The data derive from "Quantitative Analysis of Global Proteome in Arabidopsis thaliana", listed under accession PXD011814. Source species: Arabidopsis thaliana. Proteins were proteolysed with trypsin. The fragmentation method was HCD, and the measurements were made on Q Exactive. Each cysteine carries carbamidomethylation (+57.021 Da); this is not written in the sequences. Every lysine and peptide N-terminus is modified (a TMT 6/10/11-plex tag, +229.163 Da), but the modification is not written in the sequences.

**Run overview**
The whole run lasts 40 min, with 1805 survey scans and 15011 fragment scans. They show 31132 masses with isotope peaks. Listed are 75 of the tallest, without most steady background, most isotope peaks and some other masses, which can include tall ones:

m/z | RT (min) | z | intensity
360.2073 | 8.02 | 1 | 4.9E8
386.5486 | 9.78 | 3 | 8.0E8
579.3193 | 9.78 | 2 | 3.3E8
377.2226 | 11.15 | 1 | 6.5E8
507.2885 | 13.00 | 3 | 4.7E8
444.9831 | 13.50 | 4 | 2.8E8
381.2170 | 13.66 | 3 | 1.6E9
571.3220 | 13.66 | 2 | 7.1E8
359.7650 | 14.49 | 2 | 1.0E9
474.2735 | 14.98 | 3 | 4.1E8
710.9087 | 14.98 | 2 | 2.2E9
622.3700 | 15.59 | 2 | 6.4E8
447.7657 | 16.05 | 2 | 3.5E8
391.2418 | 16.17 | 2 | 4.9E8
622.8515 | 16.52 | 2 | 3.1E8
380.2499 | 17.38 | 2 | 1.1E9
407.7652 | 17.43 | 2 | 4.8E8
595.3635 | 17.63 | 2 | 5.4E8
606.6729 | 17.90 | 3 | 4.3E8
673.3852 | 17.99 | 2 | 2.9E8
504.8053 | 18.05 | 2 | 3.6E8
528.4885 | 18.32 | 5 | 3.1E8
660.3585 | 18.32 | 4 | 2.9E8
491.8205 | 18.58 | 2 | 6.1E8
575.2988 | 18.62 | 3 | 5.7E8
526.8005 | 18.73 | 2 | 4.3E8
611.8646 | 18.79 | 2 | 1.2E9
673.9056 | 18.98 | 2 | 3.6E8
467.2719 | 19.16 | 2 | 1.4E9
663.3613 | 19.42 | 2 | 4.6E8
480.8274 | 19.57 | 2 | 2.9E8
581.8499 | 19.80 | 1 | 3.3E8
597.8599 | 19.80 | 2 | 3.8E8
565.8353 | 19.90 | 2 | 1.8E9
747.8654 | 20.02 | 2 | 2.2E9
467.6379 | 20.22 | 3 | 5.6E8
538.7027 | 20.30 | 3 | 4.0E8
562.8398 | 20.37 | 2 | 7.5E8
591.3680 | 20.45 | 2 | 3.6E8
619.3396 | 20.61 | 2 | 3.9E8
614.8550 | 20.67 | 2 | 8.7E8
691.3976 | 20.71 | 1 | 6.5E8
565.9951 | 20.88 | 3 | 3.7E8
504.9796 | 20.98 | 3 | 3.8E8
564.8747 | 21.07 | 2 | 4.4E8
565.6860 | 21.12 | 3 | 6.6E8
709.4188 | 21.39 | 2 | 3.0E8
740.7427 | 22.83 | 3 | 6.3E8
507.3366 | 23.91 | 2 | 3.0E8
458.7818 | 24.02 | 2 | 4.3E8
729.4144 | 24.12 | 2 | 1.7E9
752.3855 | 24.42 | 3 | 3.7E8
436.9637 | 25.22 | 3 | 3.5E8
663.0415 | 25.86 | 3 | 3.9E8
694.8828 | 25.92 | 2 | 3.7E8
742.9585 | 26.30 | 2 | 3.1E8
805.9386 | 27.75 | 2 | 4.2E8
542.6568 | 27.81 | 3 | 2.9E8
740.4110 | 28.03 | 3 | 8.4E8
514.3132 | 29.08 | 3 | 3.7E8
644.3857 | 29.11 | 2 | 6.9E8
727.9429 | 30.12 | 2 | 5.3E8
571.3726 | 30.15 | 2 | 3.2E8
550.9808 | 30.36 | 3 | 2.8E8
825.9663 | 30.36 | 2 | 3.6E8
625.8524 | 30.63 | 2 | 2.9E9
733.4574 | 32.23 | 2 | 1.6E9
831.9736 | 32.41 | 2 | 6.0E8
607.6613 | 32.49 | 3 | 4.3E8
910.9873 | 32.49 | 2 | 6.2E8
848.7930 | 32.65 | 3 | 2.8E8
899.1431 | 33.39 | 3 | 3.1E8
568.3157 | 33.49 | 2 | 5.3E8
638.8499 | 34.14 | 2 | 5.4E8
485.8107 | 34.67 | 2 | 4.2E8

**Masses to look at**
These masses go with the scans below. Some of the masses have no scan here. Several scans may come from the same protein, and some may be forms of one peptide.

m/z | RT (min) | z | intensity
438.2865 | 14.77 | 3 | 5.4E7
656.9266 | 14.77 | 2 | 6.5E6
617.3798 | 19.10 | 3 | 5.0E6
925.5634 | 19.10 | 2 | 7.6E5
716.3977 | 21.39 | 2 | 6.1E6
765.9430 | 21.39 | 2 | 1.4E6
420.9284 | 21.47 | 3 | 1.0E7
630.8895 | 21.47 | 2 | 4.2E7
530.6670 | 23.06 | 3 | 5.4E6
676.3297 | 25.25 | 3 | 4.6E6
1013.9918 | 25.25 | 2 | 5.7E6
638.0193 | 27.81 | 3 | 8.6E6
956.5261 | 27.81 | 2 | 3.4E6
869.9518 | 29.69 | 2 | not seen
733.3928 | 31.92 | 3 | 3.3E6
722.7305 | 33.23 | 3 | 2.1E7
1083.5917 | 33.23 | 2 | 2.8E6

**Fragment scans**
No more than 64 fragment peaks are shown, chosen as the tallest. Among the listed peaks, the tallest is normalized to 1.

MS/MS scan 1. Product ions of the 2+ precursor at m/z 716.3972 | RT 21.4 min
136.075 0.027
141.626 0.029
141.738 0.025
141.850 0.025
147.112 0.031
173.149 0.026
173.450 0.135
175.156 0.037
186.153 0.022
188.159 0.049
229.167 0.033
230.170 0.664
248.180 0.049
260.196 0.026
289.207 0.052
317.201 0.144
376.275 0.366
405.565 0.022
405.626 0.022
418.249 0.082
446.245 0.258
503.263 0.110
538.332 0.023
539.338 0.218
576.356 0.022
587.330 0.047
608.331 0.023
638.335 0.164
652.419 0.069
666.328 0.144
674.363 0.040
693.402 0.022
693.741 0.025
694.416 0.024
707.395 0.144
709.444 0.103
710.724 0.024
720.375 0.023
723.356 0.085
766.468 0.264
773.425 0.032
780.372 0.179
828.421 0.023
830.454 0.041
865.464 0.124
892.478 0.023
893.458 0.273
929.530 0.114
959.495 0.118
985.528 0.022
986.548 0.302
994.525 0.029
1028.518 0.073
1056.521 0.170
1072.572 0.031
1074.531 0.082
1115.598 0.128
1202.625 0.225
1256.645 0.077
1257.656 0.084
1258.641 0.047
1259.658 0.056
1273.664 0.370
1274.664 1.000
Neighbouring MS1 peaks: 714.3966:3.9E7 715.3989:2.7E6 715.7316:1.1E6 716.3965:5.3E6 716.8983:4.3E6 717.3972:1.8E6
Ion assignments: imm(Y) = 136.075, whole tag = 230.170, a1 = 289.207, b1 = 317.201, y1 = 376.275, a2 = 418.249, b2 = 446.245, b3 = 503.263, y2 = 539.338, a4 = 638.335, y3 = 652.419, b4 = 666.328, precursor-H2O++ = 707.395, y4 = 709.444, b5 = 723.356, y5 = 766.468, b6 = 780.372, a7 = 865.464, b7 = 893.458, y6 = 929.530, y7 = 986.548, a8 = 1028.518, b8 = 1056.521, y8 = 1115.598
Sequence: SEGYGGLYK [confident, 99%]

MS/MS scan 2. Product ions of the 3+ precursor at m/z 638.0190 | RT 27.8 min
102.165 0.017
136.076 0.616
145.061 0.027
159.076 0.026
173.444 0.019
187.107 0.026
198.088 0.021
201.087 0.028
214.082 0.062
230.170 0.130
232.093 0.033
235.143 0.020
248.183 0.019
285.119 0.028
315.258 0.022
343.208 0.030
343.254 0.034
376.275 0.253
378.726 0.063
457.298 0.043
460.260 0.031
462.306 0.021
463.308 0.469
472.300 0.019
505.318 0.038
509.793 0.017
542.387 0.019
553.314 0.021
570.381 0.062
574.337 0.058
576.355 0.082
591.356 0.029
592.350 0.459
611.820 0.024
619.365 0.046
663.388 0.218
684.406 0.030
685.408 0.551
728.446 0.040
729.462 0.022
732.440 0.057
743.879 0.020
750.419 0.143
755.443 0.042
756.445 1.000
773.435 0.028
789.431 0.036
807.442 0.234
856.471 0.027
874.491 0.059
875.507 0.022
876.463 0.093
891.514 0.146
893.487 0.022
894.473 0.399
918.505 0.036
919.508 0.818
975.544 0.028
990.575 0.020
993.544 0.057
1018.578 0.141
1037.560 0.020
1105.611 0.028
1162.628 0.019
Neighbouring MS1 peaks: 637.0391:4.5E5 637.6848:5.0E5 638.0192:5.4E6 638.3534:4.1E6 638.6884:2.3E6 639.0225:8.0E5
Ion assignments: imm(Y) = 136.076, int SG = 145.061, int SA = 159.076, int VS = 187.107, int AE = 201.087, int SGS-H2O = 214.082, whole tag = 230.170, int SGS = 232.093, a1 = 315.258, b1 = 343.254, y1 = 376.275, b3 = 457.298, y2 = 463.308, a4 = 542.387, b4 = 570.381, y3-H2O = 574.337, y3 = 592.350, y4 = 663.388, b5 = 685.408, a6 = 728.446, y5 = 750.419, b6 = 756.445, y6-H2O = 789.431, y6 = 807.442, y7-H2O = 876.463, a7 = 891.514, y7 = 894.473, b7 = 919.508, a8 = 990.575, y8 = 993.544, b8 = 1018.578, b9 = 1105.611, b10 = 1162.628
Sequence: LGGLDAYVSGSAESK [confident, 99%]

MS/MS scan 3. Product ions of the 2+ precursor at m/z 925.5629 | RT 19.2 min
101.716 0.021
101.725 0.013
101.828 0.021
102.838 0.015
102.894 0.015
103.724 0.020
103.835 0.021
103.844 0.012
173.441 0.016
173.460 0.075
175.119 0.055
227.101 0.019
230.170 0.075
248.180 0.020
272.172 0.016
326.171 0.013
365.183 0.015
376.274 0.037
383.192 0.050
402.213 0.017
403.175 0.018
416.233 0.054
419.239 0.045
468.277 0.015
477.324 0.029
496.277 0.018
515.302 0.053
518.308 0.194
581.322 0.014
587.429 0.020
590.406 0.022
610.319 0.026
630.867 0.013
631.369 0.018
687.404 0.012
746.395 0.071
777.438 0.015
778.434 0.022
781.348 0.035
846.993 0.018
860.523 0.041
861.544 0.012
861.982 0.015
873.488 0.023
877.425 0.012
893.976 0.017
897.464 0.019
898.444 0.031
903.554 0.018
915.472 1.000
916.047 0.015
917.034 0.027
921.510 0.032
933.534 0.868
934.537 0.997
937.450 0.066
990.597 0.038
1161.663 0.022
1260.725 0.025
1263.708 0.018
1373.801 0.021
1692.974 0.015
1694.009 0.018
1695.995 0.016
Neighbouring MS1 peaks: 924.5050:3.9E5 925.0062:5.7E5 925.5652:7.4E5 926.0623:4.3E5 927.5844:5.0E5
Ion assignments: whole tag = 230.170, y1 = 376.274, y2 = 477.324, b7++ = 581.322, b1 = 587.429, y3 = 590.406, b8++ = 630.867, b8++ 13C = 631.369, b9++ = 687.404, b4 = 860.523, y6 = 861.544, precursor-NH3++ = 917.034, y7 = 990.597, b7 = 1161.663, b8 = 1260.725, y10 = 1263.708, b9 = 1373.801
Sequence: KSADETAVLTK [probable, 90%]

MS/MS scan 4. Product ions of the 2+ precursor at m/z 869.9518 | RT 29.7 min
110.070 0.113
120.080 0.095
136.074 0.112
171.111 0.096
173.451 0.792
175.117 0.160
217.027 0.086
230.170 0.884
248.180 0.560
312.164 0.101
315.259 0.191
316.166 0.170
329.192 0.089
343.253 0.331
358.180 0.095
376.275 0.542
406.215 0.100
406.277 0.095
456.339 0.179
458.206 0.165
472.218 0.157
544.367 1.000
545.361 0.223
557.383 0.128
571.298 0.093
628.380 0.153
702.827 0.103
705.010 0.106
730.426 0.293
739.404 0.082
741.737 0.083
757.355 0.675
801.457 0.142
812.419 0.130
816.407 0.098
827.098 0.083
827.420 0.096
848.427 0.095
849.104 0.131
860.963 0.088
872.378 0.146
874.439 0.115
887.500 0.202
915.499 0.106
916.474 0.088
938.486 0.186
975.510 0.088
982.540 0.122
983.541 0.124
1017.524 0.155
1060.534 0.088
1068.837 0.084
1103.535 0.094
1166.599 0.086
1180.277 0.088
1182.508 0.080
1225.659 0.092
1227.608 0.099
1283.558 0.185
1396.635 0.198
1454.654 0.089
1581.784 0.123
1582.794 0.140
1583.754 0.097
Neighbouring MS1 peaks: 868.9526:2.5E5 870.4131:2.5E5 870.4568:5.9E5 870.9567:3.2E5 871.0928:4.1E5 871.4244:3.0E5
Ion assignments: imm(F) = 120.080, imm(Y) = 136.074, y1 = 175.117, whole tag = 230.170, y3-NH3 = 312.164, a1 = 315.259, y3 = 329.192, b1 = 343.253, b2 = 456.339, b3 = 557.383, y5 = 571.298, y7 = 757.355, y8 = 872.378, b6 = 982.540, b6 13C = 983.541, y10 = 1182.508, y11 = 1283.558, y12 = 1396.635
Sequence: ILTYFN(+0.98)GENQPGR [confident, 99%]

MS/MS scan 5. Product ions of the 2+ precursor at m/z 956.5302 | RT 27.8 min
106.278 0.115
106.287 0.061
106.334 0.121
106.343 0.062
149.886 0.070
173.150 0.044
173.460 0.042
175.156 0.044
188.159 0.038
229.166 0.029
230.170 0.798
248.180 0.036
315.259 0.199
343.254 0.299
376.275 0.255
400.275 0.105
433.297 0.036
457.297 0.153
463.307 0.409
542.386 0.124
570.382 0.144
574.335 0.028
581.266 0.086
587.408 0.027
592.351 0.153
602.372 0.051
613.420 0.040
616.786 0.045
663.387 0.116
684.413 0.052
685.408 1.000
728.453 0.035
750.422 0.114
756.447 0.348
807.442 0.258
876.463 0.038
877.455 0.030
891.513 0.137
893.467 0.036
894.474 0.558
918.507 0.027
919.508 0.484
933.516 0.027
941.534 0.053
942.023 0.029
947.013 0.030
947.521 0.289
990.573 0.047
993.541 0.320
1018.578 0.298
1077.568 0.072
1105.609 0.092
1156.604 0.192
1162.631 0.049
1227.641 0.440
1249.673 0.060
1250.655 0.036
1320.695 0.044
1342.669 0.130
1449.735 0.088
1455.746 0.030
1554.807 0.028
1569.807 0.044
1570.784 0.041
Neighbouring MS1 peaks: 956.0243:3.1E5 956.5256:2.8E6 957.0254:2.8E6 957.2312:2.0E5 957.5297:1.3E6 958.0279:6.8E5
Same neutral mass as scan 2, at another charge and at about the same time. Shared peaks include that scan's y1, y2, y3, y4, y5, y6, y7 and y8.
Ion assignments: whole tag = 230.170, a1 = 315.259, b1 = 343.254, y1 = 376.275, b2 = 400.275, b3 = 457.297, y2 = 463.307, a4 = 542.386, b4 = 570.382, y3-H2O = 574.335, y3 = 592.351, y4 = 663.387, b5 = 685.408, a6 = 728.453, y5 = 750.422, b6 = 756.447, y6 = 807.442, y7-H2O = 876.463, a7 = 891.513, y7 = 894.474, b7 = 919.508, precursor-H2O++ = 947.521, y8 = 993.541, b8 = 1018.578, b9 = 1105.609, y9 = 1156.604, b10 = 1162.631, y10 = 1227.641, b11 = 1249.673, b12 = 1320.695, y11 = 1342.669, b13 = 1449.735, y12 = 1455.746, y14 = 1569.807
Sequence: LGGLDAYVSGSAESK [probable, 90%]

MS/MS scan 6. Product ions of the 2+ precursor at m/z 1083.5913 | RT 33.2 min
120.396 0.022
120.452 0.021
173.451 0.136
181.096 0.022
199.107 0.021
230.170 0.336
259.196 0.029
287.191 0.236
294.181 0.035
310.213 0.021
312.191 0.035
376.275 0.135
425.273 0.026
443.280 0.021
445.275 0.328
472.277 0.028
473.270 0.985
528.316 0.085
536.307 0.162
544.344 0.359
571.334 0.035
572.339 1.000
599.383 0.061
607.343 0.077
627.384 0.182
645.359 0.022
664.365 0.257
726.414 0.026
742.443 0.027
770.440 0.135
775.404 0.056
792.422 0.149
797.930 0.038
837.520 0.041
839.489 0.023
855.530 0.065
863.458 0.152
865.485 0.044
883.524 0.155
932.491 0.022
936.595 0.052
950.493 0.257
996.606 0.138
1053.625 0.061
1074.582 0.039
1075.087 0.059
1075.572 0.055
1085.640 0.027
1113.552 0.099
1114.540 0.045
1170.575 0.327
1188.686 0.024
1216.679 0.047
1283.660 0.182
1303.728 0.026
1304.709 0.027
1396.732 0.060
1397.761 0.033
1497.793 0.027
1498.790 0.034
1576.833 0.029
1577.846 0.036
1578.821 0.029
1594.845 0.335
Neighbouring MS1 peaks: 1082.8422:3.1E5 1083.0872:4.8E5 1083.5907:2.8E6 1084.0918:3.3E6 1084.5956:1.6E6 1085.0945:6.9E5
Ion assignments: int PT-H2O = 181.096, int PT = 199.107, whole tag = 230.170, a1 = 259.196, b1 = 287.191, int PTL-H2O = 294.181, int PTL = 312.191, y1 = 376.275, int PTLL = 425.273, a2 = 445.275, b2 = 473.270, y2 = 536.307, a3 = 544.344, b3 = 572.339, y3 = 607.343, int PTLLGY = 645.359, y4 = 664.365, a5 = 742.443, b5 = 770.440, y5-NH3 = 775.404, y5 = 792.422, y13++ = 797.930, a6 = 855.530, y6 = 863.458, b6 = 883.524, y7 = 950.493, b7 = 996.606, b8 = 1053.625, precursor-H2O++ = 1074.582, precursor-NH3++ = 1075.087, y8 = 1113.552, y9 = 1170.575, y10 = 1283.660, b10 = 1303.728, y11 = 1396.732, y12 = 1497.793, y12 13C = 1498.790, y13-H2O = 1576.833, y13-H2O 13C = 1577.846, y13 = 1594.845
Sequence: GWVPTLLGYSAQGACK [confident, 99%]

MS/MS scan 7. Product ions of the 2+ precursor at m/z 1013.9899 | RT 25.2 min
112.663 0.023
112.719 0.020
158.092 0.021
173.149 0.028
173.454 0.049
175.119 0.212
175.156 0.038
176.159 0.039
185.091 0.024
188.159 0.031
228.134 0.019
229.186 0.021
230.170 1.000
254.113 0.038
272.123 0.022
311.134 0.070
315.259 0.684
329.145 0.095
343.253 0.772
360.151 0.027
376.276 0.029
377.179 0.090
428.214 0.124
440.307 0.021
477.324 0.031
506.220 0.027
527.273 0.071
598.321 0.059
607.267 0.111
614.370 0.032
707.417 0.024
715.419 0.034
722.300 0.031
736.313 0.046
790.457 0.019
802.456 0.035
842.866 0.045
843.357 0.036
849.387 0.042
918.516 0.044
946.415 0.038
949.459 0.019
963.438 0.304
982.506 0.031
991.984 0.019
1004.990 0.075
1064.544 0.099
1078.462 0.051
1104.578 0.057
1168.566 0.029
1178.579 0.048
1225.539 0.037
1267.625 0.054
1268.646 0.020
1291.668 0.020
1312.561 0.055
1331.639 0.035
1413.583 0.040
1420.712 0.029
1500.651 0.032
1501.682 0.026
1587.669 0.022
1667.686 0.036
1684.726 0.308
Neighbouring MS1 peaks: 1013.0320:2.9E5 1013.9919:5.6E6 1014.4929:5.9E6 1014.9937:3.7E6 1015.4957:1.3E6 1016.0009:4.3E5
Ion assignments: y1-NH3 = 158.092, y1 = 175.119, int PS = 185.091, int NL = 228.134, whole tag = 230.170, int PSS-H2O = 254.113, int PSS = 272.123, a1 = 315.259, b1 = 343.253, y3-NH3 = 360.151, y3 = 377.179, b2 = 440.307, y4 = 506.220, y5 = 607.267, b4 = 614.370, b5 = 715.419, y6 = 736.313, b6 = 802.456, y15++ = 842.866, y7 = 849.387, y8-NH3 = 946.415, y8 = 963.438, precursor-H2O++ = 1004.990, b8 = 1064.544, y9 = 1078.462, b9 = 1178.579, y10 = 1225.539, b10 = 1291.668, y11 = 1312.561, b11 = 1420.712, y13 = 1500.651, y14 = 1587.669, y15-NH3 = 1667.686, y15 = 1684.726
Sequence: IPSSTSFDNLETESDR [confident, 99%]

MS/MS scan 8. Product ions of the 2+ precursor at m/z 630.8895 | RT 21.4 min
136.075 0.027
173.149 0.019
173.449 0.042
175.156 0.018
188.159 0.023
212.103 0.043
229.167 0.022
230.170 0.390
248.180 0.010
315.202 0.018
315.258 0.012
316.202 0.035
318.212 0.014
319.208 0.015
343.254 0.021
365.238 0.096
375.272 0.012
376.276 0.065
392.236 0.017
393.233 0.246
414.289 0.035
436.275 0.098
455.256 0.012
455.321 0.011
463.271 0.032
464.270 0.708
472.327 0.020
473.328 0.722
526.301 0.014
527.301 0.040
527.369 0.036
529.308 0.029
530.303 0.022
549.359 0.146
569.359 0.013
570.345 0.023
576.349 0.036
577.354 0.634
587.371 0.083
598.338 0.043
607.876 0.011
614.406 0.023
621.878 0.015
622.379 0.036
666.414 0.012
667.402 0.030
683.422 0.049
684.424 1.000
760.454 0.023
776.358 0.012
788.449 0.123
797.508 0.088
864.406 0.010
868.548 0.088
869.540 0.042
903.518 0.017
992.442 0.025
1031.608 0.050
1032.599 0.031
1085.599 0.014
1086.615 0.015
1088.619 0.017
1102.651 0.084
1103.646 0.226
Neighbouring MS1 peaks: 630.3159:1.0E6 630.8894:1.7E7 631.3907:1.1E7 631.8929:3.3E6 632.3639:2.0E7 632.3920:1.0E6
Ion assignments: imm(Y) = 136.075, int PN = 212.103, whole tag = 230.170, a1 = 365.238, y1 = 376.276, b1 = 393.233, a2 = 436.275, y2-H2O = 455.321, b2 = 464.270, y2 = 473.328, a3 = 549.359, y3-H2O = 569.359, y3-NH3 = 570.345, b3 = 577.354, y3 = 587.371, precursor-H2O++ = 621.878, precursor-NH3++ = 622.379, y4-H2O = 666.414, y4-NH3 = 667.402, y4 = 684.424, a5 = 760.454, b5 = 788.449, y5 = 797.508, y6 = 868.548
Sequence: YAIPNPK [confident, 99%]

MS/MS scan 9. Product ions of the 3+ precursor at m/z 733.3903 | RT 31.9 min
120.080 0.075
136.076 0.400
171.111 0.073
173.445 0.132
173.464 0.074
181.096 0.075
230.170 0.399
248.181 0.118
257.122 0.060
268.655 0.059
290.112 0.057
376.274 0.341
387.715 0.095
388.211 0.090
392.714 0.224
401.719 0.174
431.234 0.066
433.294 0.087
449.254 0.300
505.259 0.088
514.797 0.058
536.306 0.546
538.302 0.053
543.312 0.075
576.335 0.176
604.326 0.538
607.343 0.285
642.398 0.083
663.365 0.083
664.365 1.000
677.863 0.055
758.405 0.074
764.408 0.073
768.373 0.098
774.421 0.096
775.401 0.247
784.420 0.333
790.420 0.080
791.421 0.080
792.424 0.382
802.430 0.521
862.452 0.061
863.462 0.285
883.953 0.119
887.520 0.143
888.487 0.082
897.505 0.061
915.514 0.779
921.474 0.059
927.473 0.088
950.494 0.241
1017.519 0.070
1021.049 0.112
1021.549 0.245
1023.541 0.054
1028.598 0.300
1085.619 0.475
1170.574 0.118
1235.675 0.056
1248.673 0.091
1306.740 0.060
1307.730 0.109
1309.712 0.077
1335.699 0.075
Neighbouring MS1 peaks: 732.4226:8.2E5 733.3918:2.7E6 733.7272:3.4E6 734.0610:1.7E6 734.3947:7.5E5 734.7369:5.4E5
Compared with scan 6, the neutral mass is about 31.98 Da heavier. Shared peaks include scan 6's y1, y2, y3, y4, y5, y6, y7 and y9. Moved by the same mass: that scan's b2 to 505.259, b3 to 604.326, b5 to 802.430, b6 to 915.514, b7 to 1028.598.
Ion assignments: imm(Y) = 136.076, int LG = 171.111, whole tag = 230.170, int AQG = 257.122, y2++ = 268.655, y1 = 376.274, b2 = 505.259, y2 = 536.306, a3 = 576.335, b3 = 604.326, y3 = 607.343, y4 = 664.365, y5-NH3 = 775.401, b5-H2O = 784.420, y5 = 792.424, b5 = 802.430, y6 = 863.462, a6 = 887.520, b6-H2O = 897.505, b6 = 915.514, y7 = 950.494, b7 = 1028.598, b8 = 1085.619, y9 = 1170.574, b9 = 1248.673, b10 = 1335.699
Sequence: GW(+31.99)VPTLLGYSAQGACK [probable, 90%]

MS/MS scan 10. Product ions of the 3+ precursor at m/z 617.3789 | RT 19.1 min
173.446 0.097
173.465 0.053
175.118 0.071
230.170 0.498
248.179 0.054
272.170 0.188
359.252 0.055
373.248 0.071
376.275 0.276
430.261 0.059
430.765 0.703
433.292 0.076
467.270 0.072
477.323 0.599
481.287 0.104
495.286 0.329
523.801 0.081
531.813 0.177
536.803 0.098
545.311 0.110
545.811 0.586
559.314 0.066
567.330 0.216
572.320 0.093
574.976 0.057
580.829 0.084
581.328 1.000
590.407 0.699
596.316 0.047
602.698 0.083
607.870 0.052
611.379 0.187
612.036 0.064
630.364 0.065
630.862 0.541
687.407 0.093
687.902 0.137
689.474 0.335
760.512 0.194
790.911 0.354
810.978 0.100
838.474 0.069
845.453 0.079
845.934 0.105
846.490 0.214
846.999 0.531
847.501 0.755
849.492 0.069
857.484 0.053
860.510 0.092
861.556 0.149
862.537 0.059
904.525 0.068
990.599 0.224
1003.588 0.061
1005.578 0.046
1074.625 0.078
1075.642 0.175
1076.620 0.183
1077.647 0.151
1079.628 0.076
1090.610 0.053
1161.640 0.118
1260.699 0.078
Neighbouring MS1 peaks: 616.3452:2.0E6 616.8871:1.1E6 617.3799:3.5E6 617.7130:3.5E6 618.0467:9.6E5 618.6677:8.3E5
Same neutral mass as scan 3, at another charge and at about the same time. The peaks in common include scan 3's b7++, b8++, b9++, y1, y2, y3, y6 and y7.
Ion assignments: whole tag = 230.170, y1-NH3 = 359.252, b3++ = 373.248, y1 = 376.275, b4++ = 430.765, y2 = 477.323, b5++ = 495.286, b6-H2O++ = 536.803, b6++ = 545.811, b7-H2O++ = 572.320, b7++ = 581.328, y3 = 590.407, precursor-H2O+++ = 611.379, b8++ = 630.862, b9++ = 687.407, b9++ 13C = 687.902, y4 = 689.474, y5 = 760.512, y6 = 861.556, y7 = 990.599, b6 = 1090.610, b7 = 1161.640
Sequence: KSADETAVLTK [confident, 99%]

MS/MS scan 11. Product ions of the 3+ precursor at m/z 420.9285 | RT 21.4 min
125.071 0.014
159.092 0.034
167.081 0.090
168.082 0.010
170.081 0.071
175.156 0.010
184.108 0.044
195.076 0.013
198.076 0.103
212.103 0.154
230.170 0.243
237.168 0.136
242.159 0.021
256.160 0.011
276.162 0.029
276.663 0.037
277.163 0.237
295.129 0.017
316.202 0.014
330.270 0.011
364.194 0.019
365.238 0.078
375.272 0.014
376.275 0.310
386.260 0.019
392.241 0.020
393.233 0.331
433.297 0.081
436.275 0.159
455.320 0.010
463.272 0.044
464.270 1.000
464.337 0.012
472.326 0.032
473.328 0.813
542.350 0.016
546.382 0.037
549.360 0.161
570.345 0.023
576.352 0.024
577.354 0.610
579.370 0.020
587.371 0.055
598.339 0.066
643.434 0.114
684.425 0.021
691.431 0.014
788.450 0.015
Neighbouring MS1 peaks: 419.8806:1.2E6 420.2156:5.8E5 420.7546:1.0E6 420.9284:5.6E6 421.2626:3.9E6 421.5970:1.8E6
Same neutral mass as scan 8, in a different charge state and at about the same time. Shared peaks include scan 8's b1, b2, b3, b5, y1, y2, y3 and y4.
Ion assignments: int PN-CO = 184.108, int PN = 212.103, whole tag = 230.170, y2++ = 237.168, a1 = 365.238, y1 = 376.275, b1 = 393.233, a2 = 436.275, y2-H2O = 455.320, b2 = 464.270, y2 = 473.328, a3 = 549.360, y3-NH3 = 570.345, b3 = 577.354, y3 = 587.371, y4 = 684.425, b5 = 788.450
Sequence: YAIPNPK [confident, 99%]

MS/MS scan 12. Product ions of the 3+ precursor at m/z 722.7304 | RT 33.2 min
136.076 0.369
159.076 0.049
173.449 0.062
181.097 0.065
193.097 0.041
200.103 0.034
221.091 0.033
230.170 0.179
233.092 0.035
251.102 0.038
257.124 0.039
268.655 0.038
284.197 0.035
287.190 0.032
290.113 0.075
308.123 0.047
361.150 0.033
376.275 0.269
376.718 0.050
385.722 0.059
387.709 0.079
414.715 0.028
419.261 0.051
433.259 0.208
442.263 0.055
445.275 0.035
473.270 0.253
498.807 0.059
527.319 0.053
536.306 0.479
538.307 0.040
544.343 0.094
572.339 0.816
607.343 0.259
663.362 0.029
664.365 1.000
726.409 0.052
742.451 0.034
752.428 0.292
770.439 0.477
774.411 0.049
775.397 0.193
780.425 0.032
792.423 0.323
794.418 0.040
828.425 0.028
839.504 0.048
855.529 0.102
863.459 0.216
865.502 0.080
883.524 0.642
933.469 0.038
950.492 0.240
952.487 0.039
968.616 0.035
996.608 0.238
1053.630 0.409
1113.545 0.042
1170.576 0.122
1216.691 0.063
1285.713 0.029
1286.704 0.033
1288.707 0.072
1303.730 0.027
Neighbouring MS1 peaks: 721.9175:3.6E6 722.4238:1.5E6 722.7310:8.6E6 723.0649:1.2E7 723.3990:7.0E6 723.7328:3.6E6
Same neutral mass as scan 6, at another charge and at about the same time. Recurring here: scan 6's y2, y3, y4, y5, y6, y7, y8 and y9.
Ion assignments: imm(Y) = 136.076, int SA = 159.076, int GY-CO = 193.097, int AQ = 200.103, int GY = 221.091, whole tag = 230.170, int YS-H2O = 233.092, int YS = 251.102, int AQG = 257.124, y2++ = 268.655, int LLG = 284.197, b1 = 287.190, int GYS-H2O = 290.113, int GYS = 308.123, y1 = 376.275, a2 = 445.275, b2 = 473.270, y2 = 536.306, a3 = 544.343, b3 = 572.339, y3 = 607.343, y4 = 664.365, b5-H2O = 752.428, b5 = 770.439, y5-NH3 = 775.397, y5 = 792.423, a6 = 855.529, y6 = 863.459, b6 = 883.524, y7-NH3 = 933.469, y7 = 950.492, a7 = 968.616, b7 = 996.608, b8 = 1053.630, y8 = 1113.545, y9 = 1170.576, b9 = 1216.691, b10-H2O = 1285.713, b10 = 1303.730
Sequence: GWVPTLLGYSAQGACK [confident, 99%]

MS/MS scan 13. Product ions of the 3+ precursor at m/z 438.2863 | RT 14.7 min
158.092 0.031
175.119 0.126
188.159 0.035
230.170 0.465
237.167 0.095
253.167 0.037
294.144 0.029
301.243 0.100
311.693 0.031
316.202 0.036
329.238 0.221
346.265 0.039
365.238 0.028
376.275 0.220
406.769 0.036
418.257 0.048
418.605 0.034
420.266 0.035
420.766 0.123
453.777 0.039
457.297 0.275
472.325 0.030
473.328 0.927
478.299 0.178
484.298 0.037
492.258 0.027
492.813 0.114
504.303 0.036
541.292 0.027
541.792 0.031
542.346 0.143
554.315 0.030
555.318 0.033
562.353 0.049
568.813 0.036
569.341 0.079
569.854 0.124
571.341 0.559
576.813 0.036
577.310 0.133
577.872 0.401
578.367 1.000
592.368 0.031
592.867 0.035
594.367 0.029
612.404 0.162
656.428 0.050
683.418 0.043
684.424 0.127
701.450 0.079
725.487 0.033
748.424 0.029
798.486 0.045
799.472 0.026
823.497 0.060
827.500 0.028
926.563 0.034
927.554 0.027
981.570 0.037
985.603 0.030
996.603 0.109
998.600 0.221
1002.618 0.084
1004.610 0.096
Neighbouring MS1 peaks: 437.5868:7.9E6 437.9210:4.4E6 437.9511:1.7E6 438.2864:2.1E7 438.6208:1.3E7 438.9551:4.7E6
Ion assignments: whole tag = 230.170, y2++ = 237.167, a1 = 301.243, b1 = 329.238, y1 = 376.275, y5-NH3++ = 420.266, b5++ = 420.766, b2 = 457.297, y2 = 473.328, y6-NH3++ = 484.298, y6++ = 492.813, b3-NH3 = 554.315, b3 = 571.341, y3-NH3 = 612.404, a4 = 656.428, b4 = 684.424, y4-NH3 = 725.487, b5-NH3 = 823.497
Sequence: VQNIRPK [confident, 99%]

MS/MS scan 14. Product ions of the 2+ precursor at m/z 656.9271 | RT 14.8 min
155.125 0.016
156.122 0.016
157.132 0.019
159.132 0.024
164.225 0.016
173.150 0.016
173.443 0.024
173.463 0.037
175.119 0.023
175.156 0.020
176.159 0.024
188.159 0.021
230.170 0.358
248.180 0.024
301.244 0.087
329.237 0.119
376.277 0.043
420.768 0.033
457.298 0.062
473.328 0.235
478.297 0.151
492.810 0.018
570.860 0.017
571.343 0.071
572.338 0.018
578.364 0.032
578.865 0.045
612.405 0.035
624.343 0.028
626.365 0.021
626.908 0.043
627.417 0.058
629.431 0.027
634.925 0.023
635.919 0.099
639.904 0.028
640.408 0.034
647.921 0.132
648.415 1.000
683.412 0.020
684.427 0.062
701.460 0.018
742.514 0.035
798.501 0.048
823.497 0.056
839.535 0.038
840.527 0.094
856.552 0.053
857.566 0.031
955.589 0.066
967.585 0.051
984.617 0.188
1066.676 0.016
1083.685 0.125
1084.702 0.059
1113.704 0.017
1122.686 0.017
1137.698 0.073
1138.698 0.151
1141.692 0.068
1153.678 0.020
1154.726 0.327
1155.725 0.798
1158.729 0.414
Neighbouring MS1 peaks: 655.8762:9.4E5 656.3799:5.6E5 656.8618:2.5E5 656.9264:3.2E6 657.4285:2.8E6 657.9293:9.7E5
The same neutral mass as scan 13, in a different charge state and at about the same time. Recurring here: scan 13's b1, b2, b3, b4, b5++, y1, y2 and y6++.
Ion assignments: whole tag = 230.170, a1 = 301.244, b1 = 329.237, y1 = 376.277, b5++ = 420.768, b2 = 457.298, y2 = 473.328, y6++ = 492.810, b3 = 571.343, y3-NH3 = 612.405, y3 = 629.431, precursor-H2O++ = 647.921, precursor-NH3++ = 648.415, b4 = 684.427, y4 = 742.514, b5-NH3 = 823.497, y5-NH3 = 839.535, b5 = 840.527, y5 = 856.552, y6-NH3 = 967.585, y6 = 984.617
Sequence: VQNIRPK [confident, 99%]

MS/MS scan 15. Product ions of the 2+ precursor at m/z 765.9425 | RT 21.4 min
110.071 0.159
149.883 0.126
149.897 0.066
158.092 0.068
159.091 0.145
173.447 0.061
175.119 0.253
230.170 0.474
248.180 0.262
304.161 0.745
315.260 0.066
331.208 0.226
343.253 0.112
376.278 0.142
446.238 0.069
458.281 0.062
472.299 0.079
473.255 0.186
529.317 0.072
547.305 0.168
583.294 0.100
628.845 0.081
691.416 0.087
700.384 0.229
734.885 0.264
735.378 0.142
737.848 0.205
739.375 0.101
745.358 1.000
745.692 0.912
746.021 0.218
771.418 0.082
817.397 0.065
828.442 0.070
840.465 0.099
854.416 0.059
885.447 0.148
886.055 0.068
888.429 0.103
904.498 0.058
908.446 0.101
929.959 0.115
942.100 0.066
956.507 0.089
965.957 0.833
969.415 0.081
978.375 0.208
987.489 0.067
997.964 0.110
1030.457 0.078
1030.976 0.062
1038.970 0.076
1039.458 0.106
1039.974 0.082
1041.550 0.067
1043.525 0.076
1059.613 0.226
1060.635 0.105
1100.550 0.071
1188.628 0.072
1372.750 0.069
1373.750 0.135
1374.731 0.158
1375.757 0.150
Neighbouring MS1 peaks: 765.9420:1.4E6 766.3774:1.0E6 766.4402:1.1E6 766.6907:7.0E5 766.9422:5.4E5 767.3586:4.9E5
Ion assignments: whole tag = 230.170, a1 = 315.260, b1 = 343.253, y1 = 376.278, b2 = 472.299, b3 = 529.317, y4 = 691.416, b6 = 840.465, y9 = 1188.628
Sequence: IEGPVDSEVK [probable, 90%]

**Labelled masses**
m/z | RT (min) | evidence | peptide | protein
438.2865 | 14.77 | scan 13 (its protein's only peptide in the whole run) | VQNIRPK | PMM (rests on one peptide)
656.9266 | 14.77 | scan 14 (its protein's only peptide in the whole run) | VQNIRPK | PMM (rests on one peptide)
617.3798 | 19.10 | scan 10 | KSADETAVLTK | PTEN2A
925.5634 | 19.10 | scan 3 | KSADETAVLTK | PTEN2A
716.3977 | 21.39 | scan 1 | SEGYGGLYK | MPT3
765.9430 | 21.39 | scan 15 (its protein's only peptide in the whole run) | IEGPVDSEVK | FIPS5 (A0A178UPK7) (rests on one peptide)
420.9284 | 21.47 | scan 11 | YAIPNPK | MPT3
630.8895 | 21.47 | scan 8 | YAIPNPK | MPT3
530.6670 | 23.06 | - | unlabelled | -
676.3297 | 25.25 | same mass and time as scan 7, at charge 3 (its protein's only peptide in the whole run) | IPSSTSFDNLETESDR | DPE1 (rests on one peptide)
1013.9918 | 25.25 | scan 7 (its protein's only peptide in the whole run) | IPSSTSFDNLETESDR | DPE1 (rests on one peptide)
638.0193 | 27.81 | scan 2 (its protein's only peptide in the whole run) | LGGLDAYVSGSAESK | Dienelactone hydrolase domain-containing protein (A0A654FBX6) (rests on one peptide)
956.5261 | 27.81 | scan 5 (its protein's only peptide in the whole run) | LGGLDAYVSGSAESK | Dienelactone hydrolase domain-containing protein (A0A654FBX6) (rests on one peptide)
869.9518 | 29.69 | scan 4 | ILTYFN(+0.98)GENQPGR | PTEN2A
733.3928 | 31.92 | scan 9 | GW(+31.99)VPTLLGYSAQGACK | MPT3
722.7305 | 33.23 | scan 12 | GWVPTLLGYSAQGACK | MPT3
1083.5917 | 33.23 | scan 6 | GWVPTLLGYSAQGACK | MPT3

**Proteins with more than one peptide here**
- Scans 1, 6, 8, 9, 11 and 12: 3 peptides of Mitochondrial phosphate carrier protein 3, mitochondrial (MPT3, Q9FMU6). These scans cover residues 135-150, 223-231 and 261-267 of its 375 residues.
- Scans 3, 4 and 10: 2 peptides of Phosphatidylinositol 3,4,5-trisphosphate 3-phosphatase and protein-tyrosine-phosphatase PTEN2A (PTEN2A, Q9LT75). These scans cover residues 320-332 and 534-544 of its 611 residues.